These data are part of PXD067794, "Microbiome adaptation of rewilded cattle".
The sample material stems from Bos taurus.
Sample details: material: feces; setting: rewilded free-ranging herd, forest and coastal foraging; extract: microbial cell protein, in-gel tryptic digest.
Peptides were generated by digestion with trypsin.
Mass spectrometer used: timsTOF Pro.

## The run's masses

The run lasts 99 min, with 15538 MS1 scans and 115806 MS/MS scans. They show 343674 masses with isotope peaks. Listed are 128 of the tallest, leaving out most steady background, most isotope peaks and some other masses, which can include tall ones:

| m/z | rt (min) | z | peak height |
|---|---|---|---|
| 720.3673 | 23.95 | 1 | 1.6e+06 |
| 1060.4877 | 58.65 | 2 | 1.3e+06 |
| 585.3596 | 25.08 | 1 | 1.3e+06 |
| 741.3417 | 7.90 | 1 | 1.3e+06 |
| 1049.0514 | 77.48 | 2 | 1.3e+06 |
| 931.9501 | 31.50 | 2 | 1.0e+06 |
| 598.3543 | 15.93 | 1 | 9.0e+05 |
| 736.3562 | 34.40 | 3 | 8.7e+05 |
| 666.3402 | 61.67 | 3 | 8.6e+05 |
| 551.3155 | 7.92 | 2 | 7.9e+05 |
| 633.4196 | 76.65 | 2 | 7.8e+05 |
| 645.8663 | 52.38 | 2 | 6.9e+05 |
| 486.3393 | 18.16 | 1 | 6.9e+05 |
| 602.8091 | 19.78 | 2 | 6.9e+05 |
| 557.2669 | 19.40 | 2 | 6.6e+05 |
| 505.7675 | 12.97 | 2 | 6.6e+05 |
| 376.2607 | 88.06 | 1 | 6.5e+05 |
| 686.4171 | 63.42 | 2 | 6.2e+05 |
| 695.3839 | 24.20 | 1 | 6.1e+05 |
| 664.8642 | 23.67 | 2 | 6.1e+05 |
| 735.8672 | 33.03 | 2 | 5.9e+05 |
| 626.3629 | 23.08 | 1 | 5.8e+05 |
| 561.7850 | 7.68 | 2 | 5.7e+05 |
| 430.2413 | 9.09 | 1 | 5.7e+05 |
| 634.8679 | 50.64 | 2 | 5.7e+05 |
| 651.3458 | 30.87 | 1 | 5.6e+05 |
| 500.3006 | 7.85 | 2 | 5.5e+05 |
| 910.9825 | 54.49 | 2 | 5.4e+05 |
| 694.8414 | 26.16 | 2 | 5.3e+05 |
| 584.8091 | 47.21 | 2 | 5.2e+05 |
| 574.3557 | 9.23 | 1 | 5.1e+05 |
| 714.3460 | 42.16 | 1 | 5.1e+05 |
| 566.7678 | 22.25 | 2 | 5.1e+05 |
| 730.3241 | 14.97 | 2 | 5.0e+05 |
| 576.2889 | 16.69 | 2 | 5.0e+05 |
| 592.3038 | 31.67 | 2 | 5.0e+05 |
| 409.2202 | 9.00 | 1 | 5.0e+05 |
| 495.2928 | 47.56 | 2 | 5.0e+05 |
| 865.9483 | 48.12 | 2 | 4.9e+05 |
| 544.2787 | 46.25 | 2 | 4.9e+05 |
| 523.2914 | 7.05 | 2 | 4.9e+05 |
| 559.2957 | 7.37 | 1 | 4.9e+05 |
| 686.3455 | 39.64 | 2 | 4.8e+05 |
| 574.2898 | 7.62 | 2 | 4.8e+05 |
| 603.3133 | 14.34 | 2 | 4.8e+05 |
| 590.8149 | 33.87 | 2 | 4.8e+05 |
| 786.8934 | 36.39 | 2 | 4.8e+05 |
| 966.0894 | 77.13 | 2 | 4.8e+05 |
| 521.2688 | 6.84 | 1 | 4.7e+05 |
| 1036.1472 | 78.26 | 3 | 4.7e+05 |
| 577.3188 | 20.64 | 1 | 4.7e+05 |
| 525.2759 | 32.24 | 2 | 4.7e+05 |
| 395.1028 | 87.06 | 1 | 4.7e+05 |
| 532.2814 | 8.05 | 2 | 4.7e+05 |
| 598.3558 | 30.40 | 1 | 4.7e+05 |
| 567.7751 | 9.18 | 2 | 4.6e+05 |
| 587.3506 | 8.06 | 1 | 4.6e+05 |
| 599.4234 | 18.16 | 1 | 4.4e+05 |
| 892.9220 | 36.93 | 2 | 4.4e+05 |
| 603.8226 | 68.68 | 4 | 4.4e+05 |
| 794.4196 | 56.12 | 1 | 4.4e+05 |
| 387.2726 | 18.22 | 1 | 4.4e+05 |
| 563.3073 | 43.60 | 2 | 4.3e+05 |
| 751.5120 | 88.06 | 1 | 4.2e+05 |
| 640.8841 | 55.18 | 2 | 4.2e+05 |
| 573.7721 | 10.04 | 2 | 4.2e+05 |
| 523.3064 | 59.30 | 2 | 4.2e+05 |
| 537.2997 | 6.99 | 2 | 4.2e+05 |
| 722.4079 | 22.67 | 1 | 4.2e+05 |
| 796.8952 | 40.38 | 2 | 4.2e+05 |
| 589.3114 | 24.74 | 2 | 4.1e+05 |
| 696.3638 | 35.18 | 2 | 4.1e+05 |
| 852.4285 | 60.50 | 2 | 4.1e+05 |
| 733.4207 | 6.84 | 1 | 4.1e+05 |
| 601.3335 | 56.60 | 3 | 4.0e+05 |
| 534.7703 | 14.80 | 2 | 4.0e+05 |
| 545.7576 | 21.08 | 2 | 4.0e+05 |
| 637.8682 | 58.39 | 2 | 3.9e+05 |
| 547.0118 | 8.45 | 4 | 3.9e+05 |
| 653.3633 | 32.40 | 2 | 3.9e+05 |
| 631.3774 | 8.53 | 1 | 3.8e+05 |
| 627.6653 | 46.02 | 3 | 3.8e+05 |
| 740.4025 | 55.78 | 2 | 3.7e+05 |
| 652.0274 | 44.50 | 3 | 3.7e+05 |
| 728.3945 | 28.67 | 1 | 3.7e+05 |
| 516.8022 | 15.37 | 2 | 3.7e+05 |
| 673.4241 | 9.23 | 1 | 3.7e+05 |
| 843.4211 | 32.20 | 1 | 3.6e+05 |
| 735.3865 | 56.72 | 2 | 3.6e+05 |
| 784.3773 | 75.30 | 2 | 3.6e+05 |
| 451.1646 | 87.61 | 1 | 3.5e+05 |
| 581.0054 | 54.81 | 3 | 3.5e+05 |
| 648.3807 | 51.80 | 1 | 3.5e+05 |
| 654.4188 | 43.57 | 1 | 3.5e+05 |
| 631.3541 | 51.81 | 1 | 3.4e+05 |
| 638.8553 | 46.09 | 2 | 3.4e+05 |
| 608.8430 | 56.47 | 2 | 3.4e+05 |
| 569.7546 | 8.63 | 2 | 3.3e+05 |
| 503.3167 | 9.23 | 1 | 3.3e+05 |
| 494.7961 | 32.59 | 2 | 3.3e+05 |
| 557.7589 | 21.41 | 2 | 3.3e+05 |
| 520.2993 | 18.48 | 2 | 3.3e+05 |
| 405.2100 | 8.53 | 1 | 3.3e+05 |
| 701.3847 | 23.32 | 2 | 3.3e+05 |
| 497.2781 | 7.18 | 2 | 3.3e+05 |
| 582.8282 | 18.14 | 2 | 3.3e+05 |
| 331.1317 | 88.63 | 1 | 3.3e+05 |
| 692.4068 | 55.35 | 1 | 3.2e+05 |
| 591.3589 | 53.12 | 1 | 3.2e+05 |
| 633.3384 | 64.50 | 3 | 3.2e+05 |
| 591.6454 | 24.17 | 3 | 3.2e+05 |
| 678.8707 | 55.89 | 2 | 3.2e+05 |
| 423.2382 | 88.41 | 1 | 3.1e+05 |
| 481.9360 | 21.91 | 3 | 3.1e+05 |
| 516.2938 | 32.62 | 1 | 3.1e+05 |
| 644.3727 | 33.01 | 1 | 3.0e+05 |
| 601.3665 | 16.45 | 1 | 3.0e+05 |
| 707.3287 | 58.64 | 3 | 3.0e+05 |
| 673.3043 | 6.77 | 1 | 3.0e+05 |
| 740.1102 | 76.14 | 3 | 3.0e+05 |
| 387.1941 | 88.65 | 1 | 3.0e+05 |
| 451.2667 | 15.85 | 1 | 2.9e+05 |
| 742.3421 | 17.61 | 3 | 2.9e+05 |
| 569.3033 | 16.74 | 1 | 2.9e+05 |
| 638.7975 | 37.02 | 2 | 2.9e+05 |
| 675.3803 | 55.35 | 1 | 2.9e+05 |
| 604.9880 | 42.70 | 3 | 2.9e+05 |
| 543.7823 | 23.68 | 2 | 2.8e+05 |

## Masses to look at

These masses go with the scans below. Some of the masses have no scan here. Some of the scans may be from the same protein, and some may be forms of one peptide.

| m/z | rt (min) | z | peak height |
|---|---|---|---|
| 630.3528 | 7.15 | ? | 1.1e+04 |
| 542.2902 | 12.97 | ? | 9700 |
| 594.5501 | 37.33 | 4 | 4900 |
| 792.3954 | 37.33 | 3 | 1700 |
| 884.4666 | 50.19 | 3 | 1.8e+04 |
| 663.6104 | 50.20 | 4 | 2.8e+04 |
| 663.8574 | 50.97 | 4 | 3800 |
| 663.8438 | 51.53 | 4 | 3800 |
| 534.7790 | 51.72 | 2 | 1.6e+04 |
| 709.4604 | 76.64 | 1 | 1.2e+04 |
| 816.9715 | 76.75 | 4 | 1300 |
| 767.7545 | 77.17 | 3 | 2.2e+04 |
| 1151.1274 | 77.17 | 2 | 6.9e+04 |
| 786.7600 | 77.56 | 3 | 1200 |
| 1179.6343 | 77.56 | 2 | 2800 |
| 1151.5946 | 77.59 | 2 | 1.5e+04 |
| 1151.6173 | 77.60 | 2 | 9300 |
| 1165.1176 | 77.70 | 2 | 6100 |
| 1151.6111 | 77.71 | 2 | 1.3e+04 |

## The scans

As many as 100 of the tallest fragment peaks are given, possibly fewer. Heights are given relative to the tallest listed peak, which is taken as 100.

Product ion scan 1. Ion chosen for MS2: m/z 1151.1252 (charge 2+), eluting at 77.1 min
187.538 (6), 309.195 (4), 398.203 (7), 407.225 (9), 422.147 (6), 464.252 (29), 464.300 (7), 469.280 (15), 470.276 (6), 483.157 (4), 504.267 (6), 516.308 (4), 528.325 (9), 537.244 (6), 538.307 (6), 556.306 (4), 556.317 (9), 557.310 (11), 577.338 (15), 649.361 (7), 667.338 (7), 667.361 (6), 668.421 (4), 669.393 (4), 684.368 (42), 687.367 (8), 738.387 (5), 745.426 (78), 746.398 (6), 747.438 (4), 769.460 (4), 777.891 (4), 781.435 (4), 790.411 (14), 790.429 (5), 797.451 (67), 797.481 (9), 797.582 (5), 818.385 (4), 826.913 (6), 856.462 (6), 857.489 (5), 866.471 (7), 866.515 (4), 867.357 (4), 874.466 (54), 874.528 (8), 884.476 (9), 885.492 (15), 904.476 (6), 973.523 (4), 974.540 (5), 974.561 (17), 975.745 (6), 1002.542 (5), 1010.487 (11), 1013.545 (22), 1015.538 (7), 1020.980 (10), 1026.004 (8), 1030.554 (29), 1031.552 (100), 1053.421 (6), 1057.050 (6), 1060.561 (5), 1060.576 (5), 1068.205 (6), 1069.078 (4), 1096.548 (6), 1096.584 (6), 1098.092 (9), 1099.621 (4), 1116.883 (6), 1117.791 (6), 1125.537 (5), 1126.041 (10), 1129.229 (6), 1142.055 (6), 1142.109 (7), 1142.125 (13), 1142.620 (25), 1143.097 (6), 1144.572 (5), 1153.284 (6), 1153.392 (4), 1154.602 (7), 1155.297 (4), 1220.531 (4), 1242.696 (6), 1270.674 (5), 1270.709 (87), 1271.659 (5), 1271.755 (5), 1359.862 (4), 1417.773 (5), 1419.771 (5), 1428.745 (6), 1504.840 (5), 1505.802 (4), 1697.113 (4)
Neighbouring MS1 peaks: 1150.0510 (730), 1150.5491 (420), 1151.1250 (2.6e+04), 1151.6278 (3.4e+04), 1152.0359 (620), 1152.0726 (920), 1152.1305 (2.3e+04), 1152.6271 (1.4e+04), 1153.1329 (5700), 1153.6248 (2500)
Suggested sequence: LQGGLSQLSFPLSVEPALGPYK, 99%
Protein: Pregnancy zone protein (LOC506828, F1MJK3)
Peak annotations: b_10 at 1031.552, y_12 at 1270.709, y_7 at 745.426, b_8 at 797.451, y_8 at 874.466, b_7 at 684.368, y_4 at 464.252, y_20^2+ at 1030.554, prec-NH3^2+ at 1142.620, b_10-H2O at 1013.545, b_5 at 469.280, y_5 at 577.338, prec-H2O^2+ at 1142.125, y_3 at 407.225, b_9 at 884.476, b_9-H2O at 866.471, b_7-NH3 at 667.338, b_6-H2O at 538.307, y_8-H2O at 856.462, y_10 at 1060.561, y_13 at 1417.773, b_6 at 556.306, a_8 at 769.460, y_9 at 973.523

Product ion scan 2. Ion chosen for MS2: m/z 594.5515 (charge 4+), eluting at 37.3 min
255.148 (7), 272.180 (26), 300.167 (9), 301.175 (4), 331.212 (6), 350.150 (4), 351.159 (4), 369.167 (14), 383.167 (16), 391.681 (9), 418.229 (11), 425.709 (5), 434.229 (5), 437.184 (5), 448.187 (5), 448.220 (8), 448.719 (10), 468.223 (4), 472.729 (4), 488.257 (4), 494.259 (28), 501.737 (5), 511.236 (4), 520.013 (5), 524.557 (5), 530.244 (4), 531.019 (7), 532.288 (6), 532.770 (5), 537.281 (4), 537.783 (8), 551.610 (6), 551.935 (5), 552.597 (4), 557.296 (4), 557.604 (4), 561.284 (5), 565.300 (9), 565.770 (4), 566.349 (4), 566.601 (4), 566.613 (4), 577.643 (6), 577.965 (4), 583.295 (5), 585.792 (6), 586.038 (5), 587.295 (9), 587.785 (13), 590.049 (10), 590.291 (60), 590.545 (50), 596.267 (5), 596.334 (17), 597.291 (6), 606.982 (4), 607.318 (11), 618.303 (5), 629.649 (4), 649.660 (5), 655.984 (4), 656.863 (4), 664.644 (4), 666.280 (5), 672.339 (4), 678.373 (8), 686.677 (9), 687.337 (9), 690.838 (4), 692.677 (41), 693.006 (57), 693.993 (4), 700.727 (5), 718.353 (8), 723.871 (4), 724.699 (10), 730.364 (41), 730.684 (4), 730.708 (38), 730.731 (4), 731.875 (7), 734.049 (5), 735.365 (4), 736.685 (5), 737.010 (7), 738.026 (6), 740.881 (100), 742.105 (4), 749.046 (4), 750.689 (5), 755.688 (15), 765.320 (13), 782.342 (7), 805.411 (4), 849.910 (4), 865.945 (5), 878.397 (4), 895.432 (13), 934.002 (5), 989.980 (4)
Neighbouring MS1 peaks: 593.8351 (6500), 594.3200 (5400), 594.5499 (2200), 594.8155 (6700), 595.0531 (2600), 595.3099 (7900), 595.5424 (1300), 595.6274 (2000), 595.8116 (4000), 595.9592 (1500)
Suggested sequence: WLEESHIPATHTASHIFSPSK, 99%
Protein: Pregnancy zone protein (LOC506828, F1MJK3)
Peak annotations: y_14^2+ at 740.881, prec-NH3^4+ at 590.291, y_19^3+ M+1 at 693.006, prec-NH3^4+ M+1 at 590.545, y_20^3+ at 730.364, y_19^3+ at 692.677, y_14^3+ at 494.259, a_2 at 272.180, b_7 at 895.432, y_4 at 418.229, prec-H2O^4+ at 590.049, b_2 at 300.167, b_6^2+ at 391.681, y_5 at 565.300, y_6 at 678.373, y_10^2+ at 537.783, b_7^2+ at 448.220, y_14-H2O^2+ at 731.875, b_6 at 782.342, y_16^3+ at 577.643, y_16^2+ at 865.945, y_18^3+ at 649.660, b_12^3+ at 468.223, b_15^3+ at 566.601

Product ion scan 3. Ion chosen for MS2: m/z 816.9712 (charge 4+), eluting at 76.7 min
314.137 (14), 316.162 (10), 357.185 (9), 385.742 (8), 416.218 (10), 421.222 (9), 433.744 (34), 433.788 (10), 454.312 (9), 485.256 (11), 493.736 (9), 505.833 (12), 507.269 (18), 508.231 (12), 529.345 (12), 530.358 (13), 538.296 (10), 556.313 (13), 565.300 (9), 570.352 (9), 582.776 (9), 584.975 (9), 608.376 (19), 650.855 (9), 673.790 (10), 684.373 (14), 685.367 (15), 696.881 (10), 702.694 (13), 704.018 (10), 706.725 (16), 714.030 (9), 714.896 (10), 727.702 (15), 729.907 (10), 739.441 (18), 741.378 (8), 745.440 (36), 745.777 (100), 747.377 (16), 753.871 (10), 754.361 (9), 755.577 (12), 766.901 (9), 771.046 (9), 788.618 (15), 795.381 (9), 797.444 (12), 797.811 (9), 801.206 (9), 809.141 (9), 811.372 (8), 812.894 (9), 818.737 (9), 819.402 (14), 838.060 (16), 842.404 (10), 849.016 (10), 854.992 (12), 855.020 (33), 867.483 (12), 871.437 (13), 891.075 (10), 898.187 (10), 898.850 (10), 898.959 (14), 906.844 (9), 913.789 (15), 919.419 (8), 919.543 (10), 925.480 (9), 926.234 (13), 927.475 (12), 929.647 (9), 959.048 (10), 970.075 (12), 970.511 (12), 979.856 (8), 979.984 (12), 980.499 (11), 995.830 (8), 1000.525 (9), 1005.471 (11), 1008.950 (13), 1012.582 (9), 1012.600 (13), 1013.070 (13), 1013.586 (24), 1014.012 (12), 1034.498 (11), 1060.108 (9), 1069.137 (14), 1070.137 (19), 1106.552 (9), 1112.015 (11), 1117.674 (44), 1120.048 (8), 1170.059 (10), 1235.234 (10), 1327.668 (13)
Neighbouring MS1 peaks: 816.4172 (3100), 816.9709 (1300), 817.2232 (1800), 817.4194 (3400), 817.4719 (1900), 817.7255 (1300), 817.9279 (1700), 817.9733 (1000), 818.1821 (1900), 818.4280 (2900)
Relative to scan 1, the neutral mass is about 963.62 Da heavier. Shared peaks include scan 1's b_6, b_7 and b_8.
Suggested sequence: LQGGLSQLSFPLSVEPALGPYKVVLLKEPGK, 90%
Protein: Pregnancy zone protein (LOC506828, F1MJK3)
Peak annotations: y_21^2+ at 1117.674, y_21^3+ at 745.440, y_16^2+ at 855.020, y_20^2+ at 1069.137, b_7 at 684.373, b_6 at 556.313, y_19^2+ at 1012.600, b_8 at 797.444, y_17^2+ at 919.543, b_6-H2O at 538.296, y_16^3+ at 570.352

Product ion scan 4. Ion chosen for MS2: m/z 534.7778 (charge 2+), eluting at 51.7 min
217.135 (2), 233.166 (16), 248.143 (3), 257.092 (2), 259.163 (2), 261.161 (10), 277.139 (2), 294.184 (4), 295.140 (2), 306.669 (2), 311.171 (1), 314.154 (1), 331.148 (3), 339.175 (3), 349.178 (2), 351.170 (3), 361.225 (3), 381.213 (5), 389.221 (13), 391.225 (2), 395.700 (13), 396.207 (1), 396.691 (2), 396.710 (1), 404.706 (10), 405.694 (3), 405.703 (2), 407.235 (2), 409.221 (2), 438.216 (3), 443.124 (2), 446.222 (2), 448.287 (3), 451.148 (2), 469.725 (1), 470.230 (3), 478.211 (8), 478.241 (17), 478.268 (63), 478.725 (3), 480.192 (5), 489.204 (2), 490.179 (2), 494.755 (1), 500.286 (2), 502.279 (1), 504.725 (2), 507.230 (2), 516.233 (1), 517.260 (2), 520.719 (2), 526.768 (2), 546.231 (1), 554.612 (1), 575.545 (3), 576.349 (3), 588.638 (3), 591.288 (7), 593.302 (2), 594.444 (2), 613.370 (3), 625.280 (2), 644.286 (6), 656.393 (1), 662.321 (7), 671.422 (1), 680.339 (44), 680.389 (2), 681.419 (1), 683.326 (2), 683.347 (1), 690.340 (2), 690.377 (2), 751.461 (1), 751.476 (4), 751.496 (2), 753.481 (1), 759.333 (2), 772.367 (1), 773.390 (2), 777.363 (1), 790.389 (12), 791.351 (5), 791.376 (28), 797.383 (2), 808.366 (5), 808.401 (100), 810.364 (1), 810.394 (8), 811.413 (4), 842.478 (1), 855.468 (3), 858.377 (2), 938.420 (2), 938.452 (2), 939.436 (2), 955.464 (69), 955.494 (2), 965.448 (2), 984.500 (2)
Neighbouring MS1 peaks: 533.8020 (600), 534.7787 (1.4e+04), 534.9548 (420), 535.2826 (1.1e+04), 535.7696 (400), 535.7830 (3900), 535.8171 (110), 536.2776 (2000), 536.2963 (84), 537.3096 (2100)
Suggested sequence: IFQW(+15.99)PSFK, 90%
Protein: Pregnancy zone protein (LOC506828, F1MJK3)
Peak annotations: y_6 at 808.401, y_7 at 955.464, y_4 at 478.268, y_5 at 680.339, y_6-NH3 at 791.376, y_7^2+ at 478.241, a_2 at 233.166, y_6-H2O^2+ at 395.700, b_3 at 389.221, y_6-H2O at 790.389, b_2 at 261.161, y_6^2+ at 404.706, int. FQW(+15.99) at 478.211, b_4 at 591.288, y_5-H2O at 662.321, y_3 at 381.213, y_2 at 294.184, a_3 at 361.225, y_7-NH3 at 938.452, y_7-NH3^2+ at 469.725

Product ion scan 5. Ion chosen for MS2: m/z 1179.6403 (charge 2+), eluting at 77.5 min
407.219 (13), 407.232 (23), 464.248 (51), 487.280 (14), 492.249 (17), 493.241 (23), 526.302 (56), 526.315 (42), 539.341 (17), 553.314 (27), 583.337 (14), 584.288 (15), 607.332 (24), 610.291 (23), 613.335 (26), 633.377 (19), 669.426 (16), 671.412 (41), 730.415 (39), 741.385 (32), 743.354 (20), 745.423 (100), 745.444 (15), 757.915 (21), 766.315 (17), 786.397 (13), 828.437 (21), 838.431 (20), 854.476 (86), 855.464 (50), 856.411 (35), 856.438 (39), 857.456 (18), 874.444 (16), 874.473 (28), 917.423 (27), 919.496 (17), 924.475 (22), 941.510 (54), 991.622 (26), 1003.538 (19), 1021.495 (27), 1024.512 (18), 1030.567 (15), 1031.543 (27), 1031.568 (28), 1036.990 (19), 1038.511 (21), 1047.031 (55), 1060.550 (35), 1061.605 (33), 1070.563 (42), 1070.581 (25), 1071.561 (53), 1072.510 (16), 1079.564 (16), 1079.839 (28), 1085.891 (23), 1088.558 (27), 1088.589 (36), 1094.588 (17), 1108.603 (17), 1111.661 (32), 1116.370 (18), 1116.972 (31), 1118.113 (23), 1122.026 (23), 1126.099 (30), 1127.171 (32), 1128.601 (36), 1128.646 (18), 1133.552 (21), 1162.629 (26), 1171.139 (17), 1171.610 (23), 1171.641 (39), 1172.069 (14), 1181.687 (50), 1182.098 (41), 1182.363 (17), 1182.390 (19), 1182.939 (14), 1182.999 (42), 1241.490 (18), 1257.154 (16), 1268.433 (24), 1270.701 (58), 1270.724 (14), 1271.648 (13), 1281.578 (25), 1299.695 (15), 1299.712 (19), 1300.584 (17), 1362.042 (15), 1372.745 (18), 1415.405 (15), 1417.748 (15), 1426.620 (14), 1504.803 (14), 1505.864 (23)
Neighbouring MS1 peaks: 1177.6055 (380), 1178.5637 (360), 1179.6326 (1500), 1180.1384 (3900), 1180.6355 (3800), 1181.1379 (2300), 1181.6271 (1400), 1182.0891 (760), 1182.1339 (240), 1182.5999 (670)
Compared with scan 1, this peptide measures about 57.03 Da heavier. The peaks in common include scan 1's y_3, y_4, y_7, y_8, y_10, y_12, y_13 and y_20^2+. Shifted by that mass: that scan's b_5 to 526.302, b_6 to 613.335, b_7 to 741.385, b_8 to 854.476, b_9 to 941.510.
Suggested sequence: (+57.02)-LQGGLSQLSFPLSVEPALGPYK, 90%
Protein: Pregnancy zone protein (LOC506828, F1MJK3)
Peak annotations: y_7 at 745.423, b_8 at 854.476, y_12 at 1270.701, b_5 at 526.302, b_9 at 941.510, b_10-NH3 at 1071.561, y_4 at 464.248, b_10-H2O at 1070.563, prec-NH3^2+ M+1 at 1171.641, b_10 at 1088.589, y_10 at 1060.550, b_7 at 741.385, y_8 at 874.473, b_6 at 613.335, y_3 at 407.232, b_9-NH3 at 924.475, y_8-NH3 at 857.456, y_21^2+ at 1094.588, prec-NH3^2+ at 1171.139, y_13 at 1417.748, y_20^2+ at 1030.567, y_14 at 1504.803

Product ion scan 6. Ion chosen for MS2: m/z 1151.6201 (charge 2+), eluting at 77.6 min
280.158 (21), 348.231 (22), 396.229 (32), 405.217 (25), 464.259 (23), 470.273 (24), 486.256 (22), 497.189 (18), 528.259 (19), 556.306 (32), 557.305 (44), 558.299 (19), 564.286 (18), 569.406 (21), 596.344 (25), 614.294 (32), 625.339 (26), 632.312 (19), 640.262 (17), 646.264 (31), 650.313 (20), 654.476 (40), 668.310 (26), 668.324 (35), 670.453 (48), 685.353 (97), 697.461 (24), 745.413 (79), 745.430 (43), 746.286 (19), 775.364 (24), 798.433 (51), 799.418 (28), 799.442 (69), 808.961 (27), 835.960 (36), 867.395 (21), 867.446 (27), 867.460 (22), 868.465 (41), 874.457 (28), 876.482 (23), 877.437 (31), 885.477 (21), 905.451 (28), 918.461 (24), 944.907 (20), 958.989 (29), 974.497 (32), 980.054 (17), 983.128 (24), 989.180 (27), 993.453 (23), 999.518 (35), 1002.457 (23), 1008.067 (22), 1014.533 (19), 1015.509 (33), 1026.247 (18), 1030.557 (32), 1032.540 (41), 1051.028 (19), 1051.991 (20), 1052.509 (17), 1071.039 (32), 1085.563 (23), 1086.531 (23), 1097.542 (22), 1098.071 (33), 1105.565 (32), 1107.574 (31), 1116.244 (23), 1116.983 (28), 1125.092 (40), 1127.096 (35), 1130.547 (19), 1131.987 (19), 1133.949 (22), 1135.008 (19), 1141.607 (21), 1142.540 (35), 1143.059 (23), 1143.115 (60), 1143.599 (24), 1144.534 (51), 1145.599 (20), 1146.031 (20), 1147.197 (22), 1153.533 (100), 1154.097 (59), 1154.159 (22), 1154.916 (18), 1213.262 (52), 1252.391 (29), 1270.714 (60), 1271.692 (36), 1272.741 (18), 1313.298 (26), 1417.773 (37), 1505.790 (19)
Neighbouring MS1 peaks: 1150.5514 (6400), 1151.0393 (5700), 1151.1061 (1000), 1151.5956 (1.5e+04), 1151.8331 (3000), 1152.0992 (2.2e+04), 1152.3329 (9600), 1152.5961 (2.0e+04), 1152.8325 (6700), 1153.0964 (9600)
Compared with scan 1, the neutral mass is about 0.99 Da heavier. The peaks in common include scan 1's y_4, y_7, y_8, y_12, y_13 and y_20^2+. Shifted by that mass: that scan's b_7 to 685.353, b_8 to 798.433, b_9 to 885.477, b_10 to 1032.540.
Suggested sequence: LQ(+0.98)GGLSQLSFPLSVEPALGPYK, 65% or LQGGLSQ(+0.98)LSFPLSVEPALGPYK, 15% or none of these, 20%
Same sequence; the site is what is uncertain.
Protein: Pregnancy zone protein (LOC506828, F1MJK3), if the peptide is right
Peak annotations, assuming the first: b_7 at 685.353, prec-NH3^2+ at 1143.115, y_12 at 1270.714, b_8 at 798.433, y_7 at 745.430, b_10 at 1032.540, y_13 at 1417.773, b_7-NH3 at 668.324, b_10-NH3 at 1015.509, y_20^2+ at 1030.557, y_8 at 874.457, y_4 at 464.259, b_9-H2O at 867.460, b_9 at 885.477, b_10-H2O at 1014.533

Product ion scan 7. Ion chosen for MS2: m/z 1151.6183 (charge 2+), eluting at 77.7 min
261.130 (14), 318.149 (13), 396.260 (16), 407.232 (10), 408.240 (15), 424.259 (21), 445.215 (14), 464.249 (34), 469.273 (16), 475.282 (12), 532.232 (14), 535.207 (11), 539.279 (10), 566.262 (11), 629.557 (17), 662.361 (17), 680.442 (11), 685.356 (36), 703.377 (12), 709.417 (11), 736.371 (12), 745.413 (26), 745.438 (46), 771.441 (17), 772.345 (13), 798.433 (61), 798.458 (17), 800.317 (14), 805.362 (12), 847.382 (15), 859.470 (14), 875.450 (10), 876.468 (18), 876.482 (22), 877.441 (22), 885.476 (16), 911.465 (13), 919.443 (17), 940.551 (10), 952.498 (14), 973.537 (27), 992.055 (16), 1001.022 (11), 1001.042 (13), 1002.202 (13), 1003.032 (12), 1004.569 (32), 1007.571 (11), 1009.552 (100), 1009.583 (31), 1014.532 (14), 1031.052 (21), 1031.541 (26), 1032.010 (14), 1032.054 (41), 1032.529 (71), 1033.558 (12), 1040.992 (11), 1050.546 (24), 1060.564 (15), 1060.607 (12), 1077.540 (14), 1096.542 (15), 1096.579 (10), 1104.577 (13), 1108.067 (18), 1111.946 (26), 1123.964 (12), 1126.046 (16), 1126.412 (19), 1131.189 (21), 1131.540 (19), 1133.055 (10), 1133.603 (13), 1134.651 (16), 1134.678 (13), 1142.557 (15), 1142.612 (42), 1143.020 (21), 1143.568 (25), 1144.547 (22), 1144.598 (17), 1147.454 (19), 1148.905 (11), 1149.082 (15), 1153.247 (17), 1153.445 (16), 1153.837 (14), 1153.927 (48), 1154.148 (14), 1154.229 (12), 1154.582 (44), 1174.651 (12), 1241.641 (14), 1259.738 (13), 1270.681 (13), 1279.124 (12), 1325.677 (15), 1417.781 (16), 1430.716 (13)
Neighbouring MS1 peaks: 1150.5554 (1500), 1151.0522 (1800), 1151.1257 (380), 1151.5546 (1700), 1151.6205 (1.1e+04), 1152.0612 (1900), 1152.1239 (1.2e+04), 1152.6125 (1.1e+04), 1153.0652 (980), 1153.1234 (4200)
Suggested sequence: LQGGLSQ(+0.98)LSFPLSVEPALGPYK, 50% or LQ(+0.98)GGLSQLSFPLSVEPALGPYK, 45%
Same sequence; the site is what is uncertain.
Protein: Pregnancy zone protein (LOC506828, F1MJK3)
Peak annotations, assuming the first: b_10 at 1032.529, b_8 at 798.433, prec-H2O^2+ at 1142.612, b_7 at 685.356, y_4 at 464.249, y_9 at 973.537, y_7 at 745.413, y_20^2+ at 1031.052, b_5 at 469.273, y_13 at 1417.781, b_9 at 885.476, y_10 at 1060.564, b_10-H2O at 1014.532, y_12 at 1270.681, y_3 at 407.232, b_6-NH3 at 539.279

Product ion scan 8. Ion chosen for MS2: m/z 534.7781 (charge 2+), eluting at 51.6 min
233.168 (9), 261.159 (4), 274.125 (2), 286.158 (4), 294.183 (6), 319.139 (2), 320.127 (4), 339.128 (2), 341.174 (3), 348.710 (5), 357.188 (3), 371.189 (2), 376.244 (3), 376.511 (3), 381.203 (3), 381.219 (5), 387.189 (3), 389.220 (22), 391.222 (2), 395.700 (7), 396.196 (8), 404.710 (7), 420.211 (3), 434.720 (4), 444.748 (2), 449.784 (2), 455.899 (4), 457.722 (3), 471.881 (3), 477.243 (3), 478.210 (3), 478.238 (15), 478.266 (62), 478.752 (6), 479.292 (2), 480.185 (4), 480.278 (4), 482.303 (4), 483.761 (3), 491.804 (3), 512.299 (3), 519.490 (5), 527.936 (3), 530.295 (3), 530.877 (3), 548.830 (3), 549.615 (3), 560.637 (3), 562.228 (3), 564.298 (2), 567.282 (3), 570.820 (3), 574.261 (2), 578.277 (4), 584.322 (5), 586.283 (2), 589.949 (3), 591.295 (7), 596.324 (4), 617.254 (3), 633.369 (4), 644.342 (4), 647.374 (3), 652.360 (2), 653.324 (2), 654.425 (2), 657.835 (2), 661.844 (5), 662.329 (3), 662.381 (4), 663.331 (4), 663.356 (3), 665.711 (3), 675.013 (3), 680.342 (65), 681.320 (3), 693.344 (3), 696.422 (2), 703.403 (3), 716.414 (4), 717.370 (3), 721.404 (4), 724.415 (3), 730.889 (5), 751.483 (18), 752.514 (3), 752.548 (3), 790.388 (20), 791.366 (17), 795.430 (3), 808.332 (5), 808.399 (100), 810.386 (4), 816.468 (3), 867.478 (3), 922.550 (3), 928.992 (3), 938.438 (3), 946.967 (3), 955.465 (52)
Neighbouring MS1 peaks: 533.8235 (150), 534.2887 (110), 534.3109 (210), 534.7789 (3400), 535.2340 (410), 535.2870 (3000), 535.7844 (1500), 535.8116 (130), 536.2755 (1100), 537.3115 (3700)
Same precursor as scan 4 and at about the same time. Shared peaks include scan 4's y_2, y_3, y_4, y_5, y_6, y_6^2+, y_7 and y_7^2+.
Suggested sequence: IFQW(+15.99)PSFK, 90%
Protein: Pregnancy zone protein (LOC506828, F1MJK3)
Peak annotations: y_6 at 808.399, y_5 at 680.342, y_4 at 478.266, y_7 at 955.465, b_3 at 389.220, y_6-H2O at 790.388, y_6-NH3 at 791.366, y_7^2+ at 478.238, a_2 at 233.168, y_6-NH3^2+ at 396.196, b_4 at 591.295, y_6^2+ at 404.710, y_6-H2O^2+ at 395.700, y_2 at 294.183, y_3 at 381.219, b_2 at 261.159, y_7-NH3 at 938.438, int. FQW(+15.99) at 478.210, y_5-H2O at 662.329, b_4-NH3 at 574.261

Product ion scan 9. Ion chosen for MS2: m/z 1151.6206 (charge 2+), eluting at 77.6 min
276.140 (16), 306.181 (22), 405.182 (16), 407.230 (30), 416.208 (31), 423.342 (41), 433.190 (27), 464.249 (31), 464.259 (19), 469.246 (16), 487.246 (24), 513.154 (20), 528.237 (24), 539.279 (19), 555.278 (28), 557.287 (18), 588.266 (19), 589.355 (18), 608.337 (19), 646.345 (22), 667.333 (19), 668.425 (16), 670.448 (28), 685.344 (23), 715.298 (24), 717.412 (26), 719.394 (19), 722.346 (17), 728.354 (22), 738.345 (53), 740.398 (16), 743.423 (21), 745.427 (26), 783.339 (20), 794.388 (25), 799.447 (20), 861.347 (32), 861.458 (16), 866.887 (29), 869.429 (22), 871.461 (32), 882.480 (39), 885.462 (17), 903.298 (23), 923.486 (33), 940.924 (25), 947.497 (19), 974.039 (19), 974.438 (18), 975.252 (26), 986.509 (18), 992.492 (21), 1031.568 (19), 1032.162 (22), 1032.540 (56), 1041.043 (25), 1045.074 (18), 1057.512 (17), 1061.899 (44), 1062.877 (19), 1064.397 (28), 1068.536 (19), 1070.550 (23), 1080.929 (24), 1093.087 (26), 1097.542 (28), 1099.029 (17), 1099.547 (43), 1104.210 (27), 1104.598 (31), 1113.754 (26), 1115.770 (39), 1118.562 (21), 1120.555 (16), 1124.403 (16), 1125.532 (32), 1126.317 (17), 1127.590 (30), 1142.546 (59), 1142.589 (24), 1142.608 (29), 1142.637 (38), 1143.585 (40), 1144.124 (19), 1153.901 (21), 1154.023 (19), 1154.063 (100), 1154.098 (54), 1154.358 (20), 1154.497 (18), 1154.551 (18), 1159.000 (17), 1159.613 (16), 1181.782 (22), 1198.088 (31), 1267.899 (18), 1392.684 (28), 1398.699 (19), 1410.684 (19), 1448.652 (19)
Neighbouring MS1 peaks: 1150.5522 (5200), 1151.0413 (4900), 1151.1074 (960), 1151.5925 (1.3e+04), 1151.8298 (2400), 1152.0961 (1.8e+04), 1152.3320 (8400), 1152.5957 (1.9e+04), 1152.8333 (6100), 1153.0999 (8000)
Suggested sequence: LQ(+0.98)GGLSQLSFPLSVEPALGPYK, 40% or none of these, 60%
Protein: Pregnancy zone protein (LOC506828, F1MJK3), if the peptide is right
Peak annotations: b_10 at 1032.540, y_4 at 464.249, y_3 at 407.230, prec-H2O^2+ at 1142.608, y_7 at 745.427, b_7 at 685.344, b_6-H2O at 539.279, b_7-H2O at 667.333, b_6 at 557.287, b_9 at 885.462

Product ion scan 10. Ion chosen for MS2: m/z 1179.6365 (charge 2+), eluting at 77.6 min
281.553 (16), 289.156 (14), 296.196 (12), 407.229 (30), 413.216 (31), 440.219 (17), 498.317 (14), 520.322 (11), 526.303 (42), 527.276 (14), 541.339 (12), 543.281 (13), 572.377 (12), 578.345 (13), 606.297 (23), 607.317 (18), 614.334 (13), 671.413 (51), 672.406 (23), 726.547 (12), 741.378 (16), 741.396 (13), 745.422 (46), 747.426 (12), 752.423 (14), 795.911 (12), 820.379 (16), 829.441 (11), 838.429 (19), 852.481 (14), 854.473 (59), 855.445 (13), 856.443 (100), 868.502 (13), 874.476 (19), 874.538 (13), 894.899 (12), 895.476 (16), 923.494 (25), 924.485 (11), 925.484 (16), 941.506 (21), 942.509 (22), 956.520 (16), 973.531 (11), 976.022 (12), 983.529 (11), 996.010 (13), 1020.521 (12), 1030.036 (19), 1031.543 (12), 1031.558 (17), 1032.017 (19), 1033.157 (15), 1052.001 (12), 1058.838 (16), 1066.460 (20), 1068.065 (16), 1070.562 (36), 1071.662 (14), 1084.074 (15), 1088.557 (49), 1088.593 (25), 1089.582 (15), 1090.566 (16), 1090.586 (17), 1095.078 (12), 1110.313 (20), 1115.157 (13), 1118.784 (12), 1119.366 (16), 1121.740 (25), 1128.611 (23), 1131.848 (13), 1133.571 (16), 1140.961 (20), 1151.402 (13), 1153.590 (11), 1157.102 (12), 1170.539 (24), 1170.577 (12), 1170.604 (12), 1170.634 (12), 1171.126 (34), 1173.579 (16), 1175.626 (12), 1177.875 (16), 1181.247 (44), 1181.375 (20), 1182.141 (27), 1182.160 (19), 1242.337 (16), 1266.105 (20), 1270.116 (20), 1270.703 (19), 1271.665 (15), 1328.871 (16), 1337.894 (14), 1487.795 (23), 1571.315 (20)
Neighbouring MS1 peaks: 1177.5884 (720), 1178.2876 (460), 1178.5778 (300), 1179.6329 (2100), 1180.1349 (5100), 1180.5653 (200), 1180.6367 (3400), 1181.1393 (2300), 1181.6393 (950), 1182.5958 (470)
Suggested sequence: (+57.02)-LQGGLSQLSFPLSVEPALGPYK, 40% or none of these, 60%
Protein: Pregnancy zone protein (LOC506828, F1MJK3), if the peptide is right
Peak annotations: y_8-H2O at 856.443, b_8 at 854.473, b_10 at 1088.557, y_7 at 745.422, b_5 at 526.303, b_10-H2O at 1070.562, prec-NH3^2+ at 1171.126, b_4 at 413.216, y_3 at 407.229, b_9-H2O at 923.494, y_14-NH3 at 1487.795, b_9 M+1 at 942.509, b_9 at 941.506, y_8 at 874.476, y_12 at 1270.703, y_9-NH3 at 956.520, b_7 at 741.396, prec-H2O^2+ at 1170.634, b_9-NH3 at 924.485, y_9 at 973.531

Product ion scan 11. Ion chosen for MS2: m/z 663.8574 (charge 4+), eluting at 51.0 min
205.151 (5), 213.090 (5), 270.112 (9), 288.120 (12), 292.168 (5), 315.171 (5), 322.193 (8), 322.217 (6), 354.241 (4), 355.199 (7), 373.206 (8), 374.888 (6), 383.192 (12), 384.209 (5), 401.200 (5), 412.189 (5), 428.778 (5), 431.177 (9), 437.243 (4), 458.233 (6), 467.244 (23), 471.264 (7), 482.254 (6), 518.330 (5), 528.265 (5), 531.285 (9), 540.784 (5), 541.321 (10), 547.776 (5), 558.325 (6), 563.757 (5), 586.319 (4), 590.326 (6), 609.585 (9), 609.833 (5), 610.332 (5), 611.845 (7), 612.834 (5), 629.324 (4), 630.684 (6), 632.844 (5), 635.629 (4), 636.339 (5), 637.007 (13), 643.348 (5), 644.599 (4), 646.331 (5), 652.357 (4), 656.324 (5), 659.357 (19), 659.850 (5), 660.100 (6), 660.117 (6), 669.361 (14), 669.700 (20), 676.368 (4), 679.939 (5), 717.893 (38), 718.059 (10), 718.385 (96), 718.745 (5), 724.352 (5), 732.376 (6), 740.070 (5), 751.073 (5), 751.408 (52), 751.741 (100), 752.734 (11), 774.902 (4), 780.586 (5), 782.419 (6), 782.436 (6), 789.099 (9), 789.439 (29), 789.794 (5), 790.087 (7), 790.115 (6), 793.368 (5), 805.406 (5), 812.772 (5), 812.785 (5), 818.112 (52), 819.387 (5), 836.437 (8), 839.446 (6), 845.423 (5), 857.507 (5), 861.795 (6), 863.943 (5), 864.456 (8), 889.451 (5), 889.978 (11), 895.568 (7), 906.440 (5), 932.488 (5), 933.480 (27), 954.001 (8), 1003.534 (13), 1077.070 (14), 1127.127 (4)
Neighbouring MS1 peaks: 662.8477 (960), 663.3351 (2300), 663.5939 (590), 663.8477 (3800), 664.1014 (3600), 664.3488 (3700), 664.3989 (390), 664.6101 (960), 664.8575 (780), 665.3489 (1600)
Suggested sequence: AESLVFVQTDKPIYKPGQTVQ(+0.98)FR, 50% or AESLVFVQTDKPIYKPGQ(+0.98)TVQFR, 45%
Same sequence; the site is what is uncertain.
Protein: Pregnancy zone protein (LOC506828, F1MJK3)
Peak annotations, assuming the first: y_19^3+ M+1 at 751.741, y_18^3+ at 718.385, y_19^3+ at 751.408, y_21^3+ at 818.112, y_12^2+ at 717.893, y_8 at 933.480, y_8^2+ at 467.244, prec-H2O^4+ at 659.357, y_18^2+ at 1077.070, y_11^2+ at 669.361, y_17^2+ at 1003.534, b_3 at 288.120, b_4-H2O at 383.192, y_15^2+ at 889.978, b_3-H2O at 270.112, y_9^2+ at 531.285, y_20^3+ at 789.099, y_2 at 322.193, y_16^2+ at 954.001, a_4 at 373.206, y_7 at 836.437, y_8-H2O^2+ at 458.233, b_5-H2O at 482.254, y_14^2+ at 839.446, b_4 at 401.200, y_16^3+ at 636.339, y_7-NH3 at 819.387, b_11^2+ M+1 at 610.332, int. YK at 292.168, b_11^2+ at 609.833, b_6-H2O at 629.324

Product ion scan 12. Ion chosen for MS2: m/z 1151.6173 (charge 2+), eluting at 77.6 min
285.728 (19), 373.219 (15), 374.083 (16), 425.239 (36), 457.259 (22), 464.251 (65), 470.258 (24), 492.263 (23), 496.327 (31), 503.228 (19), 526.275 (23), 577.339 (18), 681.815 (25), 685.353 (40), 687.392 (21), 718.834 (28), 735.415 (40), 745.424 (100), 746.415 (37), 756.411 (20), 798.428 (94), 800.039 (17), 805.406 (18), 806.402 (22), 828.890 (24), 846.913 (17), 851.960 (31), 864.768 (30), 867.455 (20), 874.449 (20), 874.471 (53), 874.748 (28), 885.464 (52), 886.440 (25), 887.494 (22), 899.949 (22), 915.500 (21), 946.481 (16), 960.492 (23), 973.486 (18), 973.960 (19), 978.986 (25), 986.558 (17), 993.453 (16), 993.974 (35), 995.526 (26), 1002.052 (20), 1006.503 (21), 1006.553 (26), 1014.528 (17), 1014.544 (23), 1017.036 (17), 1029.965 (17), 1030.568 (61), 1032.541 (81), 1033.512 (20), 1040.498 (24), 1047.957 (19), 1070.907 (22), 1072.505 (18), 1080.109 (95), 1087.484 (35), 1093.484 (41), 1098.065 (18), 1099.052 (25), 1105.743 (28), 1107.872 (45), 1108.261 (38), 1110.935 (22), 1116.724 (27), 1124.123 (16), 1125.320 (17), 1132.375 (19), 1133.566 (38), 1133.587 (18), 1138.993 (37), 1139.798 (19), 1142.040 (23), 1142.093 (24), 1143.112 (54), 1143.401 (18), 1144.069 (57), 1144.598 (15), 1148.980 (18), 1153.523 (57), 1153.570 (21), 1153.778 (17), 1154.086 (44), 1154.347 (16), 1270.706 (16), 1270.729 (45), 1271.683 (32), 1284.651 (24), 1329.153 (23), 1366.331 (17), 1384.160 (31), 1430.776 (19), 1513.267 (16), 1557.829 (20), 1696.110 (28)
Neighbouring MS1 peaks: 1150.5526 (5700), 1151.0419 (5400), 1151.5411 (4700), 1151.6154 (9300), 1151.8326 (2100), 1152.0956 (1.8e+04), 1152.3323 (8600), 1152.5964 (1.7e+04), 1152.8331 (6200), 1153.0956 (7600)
Against scan 1, this peptide measures about 0.98 Da heavier. The peaks in common include scan 1's y_4, y_5, y_7, y_8, y_12 and y_20^2+. Moved by the same mass: scan 1's b_5 to 470.258, b_7 to 685.353, b_8 to 798.428, b_9 to 885.464, b_10 to 1032.541.
Suggested sequence: LQ(+0.98)GGLSQLSFPLSVEPALGPYK, 95%
Protein: Pregnancy zone protein (LOC506828, F1MJK3)
Peak annotations: y_7 at 745.424, b_8 at 798.428, b_10 at 1032.541, y_4 at 464.251, y_20^2+ at 1030.568, prec-NH3^2+ at 1143.112, y_8 at 874.471, b_9 at 885.464, b_7 at 685.353, b_5 at 470.258, b_9-H2O at 867.455, y_19^2+ at 1002.052, b_15 at 1557.829, y_5 at 577.339, b_10-H2O at 1014.528, y_12 at 1270.706

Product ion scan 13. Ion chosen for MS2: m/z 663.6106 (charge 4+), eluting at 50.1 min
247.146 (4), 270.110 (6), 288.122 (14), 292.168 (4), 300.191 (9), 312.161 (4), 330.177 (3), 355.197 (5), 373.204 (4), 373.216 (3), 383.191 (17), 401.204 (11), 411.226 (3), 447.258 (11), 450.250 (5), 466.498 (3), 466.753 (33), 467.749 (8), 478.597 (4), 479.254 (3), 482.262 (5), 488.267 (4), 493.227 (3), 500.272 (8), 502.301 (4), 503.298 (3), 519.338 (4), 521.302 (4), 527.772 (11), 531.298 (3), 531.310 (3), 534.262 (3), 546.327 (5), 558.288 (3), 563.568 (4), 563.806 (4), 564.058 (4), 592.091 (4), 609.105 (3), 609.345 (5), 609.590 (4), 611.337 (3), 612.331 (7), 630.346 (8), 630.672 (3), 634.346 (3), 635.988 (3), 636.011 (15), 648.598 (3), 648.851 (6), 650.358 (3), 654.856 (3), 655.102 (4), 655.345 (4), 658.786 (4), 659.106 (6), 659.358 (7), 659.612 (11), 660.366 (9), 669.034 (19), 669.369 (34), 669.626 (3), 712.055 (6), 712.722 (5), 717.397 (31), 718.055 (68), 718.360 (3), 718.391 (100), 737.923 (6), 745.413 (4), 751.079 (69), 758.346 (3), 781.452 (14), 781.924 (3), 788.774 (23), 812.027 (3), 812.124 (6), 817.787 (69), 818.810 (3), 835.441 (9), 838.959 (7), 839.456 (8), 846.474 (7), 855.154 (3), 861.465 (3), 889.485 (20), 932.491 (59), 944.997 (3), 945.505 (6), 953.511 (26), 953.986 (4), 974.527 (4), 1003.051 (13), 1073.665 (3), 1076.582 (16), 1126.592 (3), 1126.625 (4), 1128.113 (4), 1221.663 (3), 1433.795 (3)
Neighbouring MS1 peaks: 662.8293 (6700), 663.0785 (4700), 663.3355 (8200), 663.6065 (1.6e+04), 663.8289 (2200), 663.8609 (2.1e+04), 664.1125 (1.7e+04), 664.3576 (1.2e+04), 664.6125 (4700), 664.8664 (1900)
Suggested sequence: AESLVFVQTDKPIYKPGQTVQFR, 99%
Protein: Pregnancy zone protein (LOC506828, F1MJK3)
Peak annotations: y_18^3+ M+1 at 718.391, y_21^3+ at 817.787, y_19^3+ at 751.079, y_18^3+ at 718.055, y_8 at 932.491, y_17^3+ M+1 at 669.369, y_8^2+ at 466.753, y_12^2+ at 717.397, y_16^2+ at 953.511, y_20^3+ at 788.774, y_15^2+ at 889.485, y_17^3+ at 669.034, b_4-H2O at 383.191, y_18^2+ at 1076.582, y_16^3+ at 636.011, y_13^2+ at 781.452, b_3 at 288.122, y_17^2+ at 1003.051, b_4 at 401.204, int. SLVF at 447.258, prec-NH3^4+ M+1 at 659.612, y_11-NH3^2+ at 660.366, y_7 at 835.441, int. SLV at 300.191, b_5 at 500.272, y_14^2+ M+1 at 839.456, y_10^2+ at 612.331, prec-NH3^4+ at 659.358, y_14^2+ at 838.959, y_16-NH3^2+ M+1 at 945.505, b_3-H2O at 270.110, prec-H2O^4+ at 659.106, b_5-H2O at 482.262, y_3 at 450.250, y_13^3+ at 521.302, int. VF at 247.146, int. YK at 292.168, y_12^3+ at 478.597, int. KPIY at 502.301, y_16-NH3^2+ at 944.997, y_5 at 650.358, y_12 at 1433.795

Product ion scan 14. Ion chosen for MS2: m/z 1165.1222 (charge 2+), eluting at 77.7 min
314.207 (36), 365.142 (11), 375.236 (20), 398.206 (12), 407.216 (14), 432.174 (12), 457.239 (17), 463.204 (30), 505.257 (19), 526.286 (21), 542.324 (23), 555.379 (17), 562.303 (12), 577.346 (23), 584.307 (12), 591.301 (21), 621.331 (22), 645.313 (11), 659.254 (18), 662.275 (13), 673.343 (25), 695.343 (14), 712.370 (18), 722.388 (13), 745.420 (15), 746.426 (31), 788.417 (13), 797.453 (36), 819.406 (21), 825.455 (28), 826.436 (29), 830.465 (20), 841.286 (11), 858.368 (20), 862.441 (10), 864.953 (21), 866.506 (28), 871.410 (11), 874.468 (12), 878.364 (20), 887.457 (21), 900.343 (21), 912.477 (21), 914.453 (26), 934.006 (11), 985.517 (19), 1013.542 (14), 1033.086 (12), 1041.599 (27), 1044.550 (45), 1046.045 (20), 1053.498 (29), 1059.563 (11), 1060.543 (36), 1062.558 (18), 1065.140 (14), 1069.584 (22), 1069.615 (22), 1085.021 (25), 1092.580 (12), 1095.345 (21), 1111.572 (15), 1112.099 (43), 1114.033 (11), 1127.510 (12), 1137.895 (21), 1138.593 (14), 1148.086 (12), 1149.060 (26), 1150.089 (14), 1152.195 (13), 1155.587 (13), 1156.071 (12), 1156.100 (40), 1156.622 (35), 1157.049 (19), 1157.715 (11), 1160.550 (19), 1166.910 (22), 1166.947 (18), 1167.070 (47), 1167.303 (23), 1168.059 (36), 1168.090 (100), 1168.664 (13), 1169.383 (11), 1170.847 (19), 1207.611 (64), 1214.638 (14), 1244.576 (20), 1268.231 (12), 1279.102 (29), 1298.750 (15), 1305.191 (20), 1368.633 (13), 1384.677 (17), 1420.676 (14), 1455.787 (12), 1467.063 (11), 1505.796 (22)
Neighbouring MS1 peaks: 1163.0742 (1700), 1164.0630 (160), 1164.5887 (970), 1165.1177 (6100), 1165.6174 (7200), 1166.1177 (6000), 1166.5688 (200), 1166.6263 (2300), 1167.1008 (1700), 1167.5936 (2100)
Suggested sequence: LQGGLS(+27.99)QLSFPLSVEPALGPYK, 25% or (+27.99)-LQGGLSQLSFPLSVEPALGPYK, 5% or none of these, 70%
Same sequence; the site is what is uncertain.
Protein: Pregnancy zone protein (LOC506828, F1MJK3), if the peptide is right
Peak annotations, assuming the first: y_20^2+ at 1044.550, prec-H2O^2+ at 1156.100, a_8 at 797.453, b_11 at 1156.622, b_8 at 825.455, y_16-NH3^2+ at 864.953, b_9 at 912.477, b_7 at 712.370, y_7 at 745.420, b_11-H2O at 1138.593, b_7-NH3 at 695.343, y_8 at 874.468, b_14 at 1455.787, b_6 at 584.307, b_10 at 1059.563

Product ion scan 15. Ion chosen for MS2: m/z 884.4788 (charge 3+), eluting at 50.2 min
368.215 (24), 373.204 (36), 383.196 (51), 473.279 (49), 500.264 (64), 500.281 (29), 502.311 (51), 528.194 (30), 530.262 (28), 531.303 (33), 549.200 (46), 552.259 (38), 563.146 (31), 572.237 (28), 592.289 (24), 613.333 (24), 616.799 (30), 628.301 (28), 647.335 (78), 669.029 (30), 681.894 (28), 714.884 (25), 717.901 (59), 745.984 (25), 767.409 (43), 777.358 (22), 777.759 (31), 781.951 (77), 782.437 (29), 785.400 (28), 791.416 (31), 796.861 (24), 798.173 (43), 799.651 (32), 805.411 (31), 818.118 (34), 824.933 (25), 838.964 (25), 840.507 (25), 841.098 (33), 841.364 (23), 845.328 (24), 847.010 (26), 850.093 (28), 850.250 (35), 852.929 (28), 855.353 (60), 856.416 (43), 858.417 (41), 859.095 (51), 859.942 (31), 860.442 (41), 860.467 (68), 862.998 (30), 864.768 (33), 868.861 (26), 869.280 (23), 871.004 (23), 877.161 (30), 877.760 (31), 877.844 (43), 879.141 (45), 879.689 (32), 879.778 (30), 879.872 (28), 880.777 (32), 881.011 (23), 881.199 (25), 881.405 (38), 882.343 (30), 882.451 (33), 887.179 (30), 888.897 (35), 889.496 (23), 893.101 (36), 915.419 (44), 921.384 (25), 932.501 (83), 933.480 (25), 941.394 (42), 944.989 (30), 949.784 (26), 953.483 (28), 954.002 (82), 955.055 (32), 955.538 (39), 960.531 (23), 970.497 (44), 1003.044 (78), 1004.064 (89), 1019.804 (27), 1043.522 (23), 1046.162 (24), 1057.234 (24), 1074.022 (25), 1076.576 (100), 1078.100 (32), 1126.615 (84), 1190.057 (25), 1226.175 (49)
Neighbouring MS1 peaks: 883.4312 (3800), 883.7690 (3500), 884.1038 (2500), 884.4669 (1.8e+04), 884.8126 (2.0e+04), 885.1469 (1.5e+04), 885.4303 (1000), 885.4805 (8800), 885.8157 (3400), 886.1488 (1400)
The same neutral mass as scan 13, in a different charge state and at about the same time. Recurring here: that scan's b_5, y_8, y_14^2+, y_15^2+, y_17^2+ and y_18^2+.
Suggested sequence: AESLVFVQTDKPIYKPGQTVQFR, 90%
Protein: Pregnancy zone protein (LOC506828, F1MJK3)
Peak annotations: y_18^2+ at 1076.576, y_8 at 932.501, y_17^2+ at 1003.044, b_6 at 647.335, b_15^2+ at 860.467, b_5 at 500.264, b_4-H2O at 383.196, y_21^2+ at 1226.175, y_4-H2O at 531.303, y_16-NH3^2+ at 944.989, y_14^2+ at 838.964, b_13^2+ at 714.884, y_15^2+ at 889.496

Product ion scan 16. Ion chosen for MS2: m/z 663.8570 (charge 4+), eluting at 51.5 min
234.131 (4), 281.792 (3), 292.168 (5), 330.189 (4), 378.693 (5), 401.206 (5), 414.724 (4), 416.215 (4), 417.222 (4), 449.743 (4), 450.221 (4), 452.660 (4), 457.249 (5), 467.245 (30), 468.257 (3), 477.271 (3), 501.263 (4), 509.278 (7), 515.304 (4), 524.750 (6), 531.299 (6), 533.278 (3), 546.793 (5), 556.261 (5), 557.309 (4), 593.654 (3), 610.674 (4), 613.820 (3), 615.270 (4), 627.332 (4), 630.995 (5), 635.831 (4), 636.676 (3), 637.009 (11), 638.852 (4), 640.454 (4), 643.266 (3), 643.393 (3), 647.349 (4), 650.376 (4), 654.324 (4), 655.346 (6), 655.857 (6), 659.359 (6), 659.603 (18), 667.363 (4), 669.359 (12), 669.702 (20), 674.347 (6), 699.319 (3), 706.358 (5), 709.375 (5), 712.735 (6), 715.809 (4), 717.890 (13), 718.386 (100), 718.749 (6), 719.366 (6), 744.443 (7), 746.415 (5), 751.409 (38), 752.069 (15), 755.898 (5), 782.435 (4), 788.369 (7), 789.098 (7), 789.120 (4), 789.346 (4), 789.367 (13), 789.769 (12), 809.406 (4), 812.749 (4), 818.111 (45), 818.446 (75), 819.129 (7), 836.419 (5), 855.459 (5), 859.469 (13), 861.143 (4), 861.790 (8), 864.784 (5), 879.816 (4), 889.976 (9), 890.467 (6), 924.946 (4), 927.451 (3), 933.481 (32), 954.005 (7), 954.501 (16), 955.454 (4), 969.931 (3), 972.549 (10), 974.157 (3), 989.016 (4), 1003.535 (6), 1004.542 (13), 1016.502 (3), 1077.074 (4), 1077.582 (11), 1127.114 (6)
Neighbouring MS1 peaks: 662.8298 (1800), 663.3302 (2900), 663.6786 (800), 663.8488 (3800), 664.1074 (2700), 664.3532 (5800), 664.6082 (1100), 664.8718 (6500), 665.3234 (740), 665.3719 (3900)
Relative to scan 15, this peptide measures about 0.98 Da heavier. Shared peaks include that scan's b_6. Moved by the same mass, divided by the ion's charge: that scan's y_8 to 933.481, y_15^2+ to 889.976, y_17^2+ to 1003.535, y_18^2+ to 1077.074.
Suggested sequence: AESLVFVQTDKPIYKPGQTVQ(+0.98)FR, 60% or AESLVFVQTDKPIYKPGQ(+0.98)TVQFR, 35%
Same sequence; the site is what is uncertain.
Protein: Pregnancy zone protein (LOC506828, F1MJK3)
Peak annotations, assuming the first: y_18^3+ at 718.386, y_21^3+ M+1 at 818.446, y_21^3+ at 818.111, y_19^3+ at 751.409, y_8 at 933.481, y_8^2+ at 467.245, prec-NH3^4+ at 659.603, y_16^2+ M+1 at 954.501, y_12^2+ at 717.890, y_11^2+ at 669.359, y_18^2+ M+1 at 1077.582, y_15^2+ at 889.976, y_16^2+ at 954.005, y_20^3+ at 789.098, prec-H2O^4+ at 659.359, y_9^2+ at 531.299, y_17^2+ at 1003.535, y_7 at 836.419, b_4 at 401.206, y_12-NH3^2+ at 709.375, int. YK at 292.168, b_7 at 746.415, y_18^2+ at 1077.074, y_22^3+ at 861.143, b_6 at 647.349, y_15^3+ at 593.654, y_4-NH3 at 533.278

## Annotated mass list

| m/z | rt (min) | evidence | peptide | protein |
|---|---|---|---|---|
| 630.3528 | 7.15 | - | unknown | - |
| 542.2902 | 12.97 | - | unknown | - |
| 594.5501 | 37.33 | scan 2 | WLEESHIPATHTASHIFSPSK | Pregnancy zone protein (F1MJK3) |
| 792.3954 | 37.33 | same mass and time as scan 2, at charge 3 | WLEESHIPATHTASHIFSPSK | Pregnancy zone protein (F1MJK3) |
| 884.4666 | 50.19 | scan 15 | AESLVFVQTDKPIYKPGQTVQFR | Pregnancy zone protein (F1MJK3) |
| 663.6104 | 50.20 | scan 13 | AESLVFVQTDKPIYKPGQTVQFR | Pregnancy zone protein (F1MJK3) |
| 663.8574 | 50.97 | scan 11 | AESLVFVQTDKPIYKPGQTVQ(+0.98)FR (site uncertain) | Pregnancy zone protein (F1MJK3) |
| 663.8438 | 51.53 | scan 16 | AESLVFVQTDKPIYKPGQTVQ(+0.98)FR (site uncertain) | Pregnancy zone protein (F1MJK3) |
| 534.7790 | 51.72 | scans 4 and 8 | IFQW(+15.99)PSFK | Pregnancy zone protein (F1MJK3) |
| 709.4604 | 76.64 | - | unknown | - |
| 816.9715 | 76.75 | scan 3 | LQGGLSQLSFPLSVEPALGPYKVVLLKEPGK | Pregnancy zone protein (F1MJK3) |
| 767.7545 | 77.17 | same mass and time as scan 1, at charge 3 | LQGGLSQLSFPLSVEPALGPYK | Pregnancy zone protein (F1MJK3) |
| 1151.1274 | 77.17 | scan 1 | LQGGLSQLSFPLSVEPALGPYK | Pregnancy zone protein (F1MJK3) |
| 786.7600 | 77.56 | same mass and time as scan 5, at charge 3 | (+57.02)-LQGGLSQLSFPLSVEPALGPYK | Pregnancy zone protein (F1MJK3) |
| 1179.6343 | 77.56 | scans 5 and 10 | (+57.02)-LQGGLSQLSFPLSVEPALGPYK | Pregnancy zone protein (F1MJK3) |
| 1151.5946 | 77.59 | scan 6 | LQ(+0.98)GGLSQLSFPLSVEPALGPYK (uncertain) | Pregnancy zone protein (F1MJK3), if the peptide is right |
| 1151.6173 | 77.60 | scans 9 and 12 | LQ(+0.98)GGLSQLSFPLSVEPALGPYK | Pregnancy zone protein (F1MJK3) |
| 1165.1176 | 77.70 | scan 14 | LQGGLS(+27.99)QLSFPLSVEPALGPYK (only a guess) | Pregnancy zone protein (F1MJK3), if the peptide is right |
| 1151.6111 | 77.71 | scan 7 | LQGGLSQ(+0.98)LSFPLSVEPALGPYK (site uncertain) | Pregnancy zone protein (F1MJK3) |

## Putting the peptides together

- Scans 1, 2, 3, 4, 5, 7, 8, 11, 12, 13, 15 and 16: 5 peptides of Pregnancy zone protein (LOC506828, F1MJK3). These scans cover residues 120-142, 170-208 and 432-452 of its 1491 residues. Scans 6, 9, 10 and 14 may belong here too.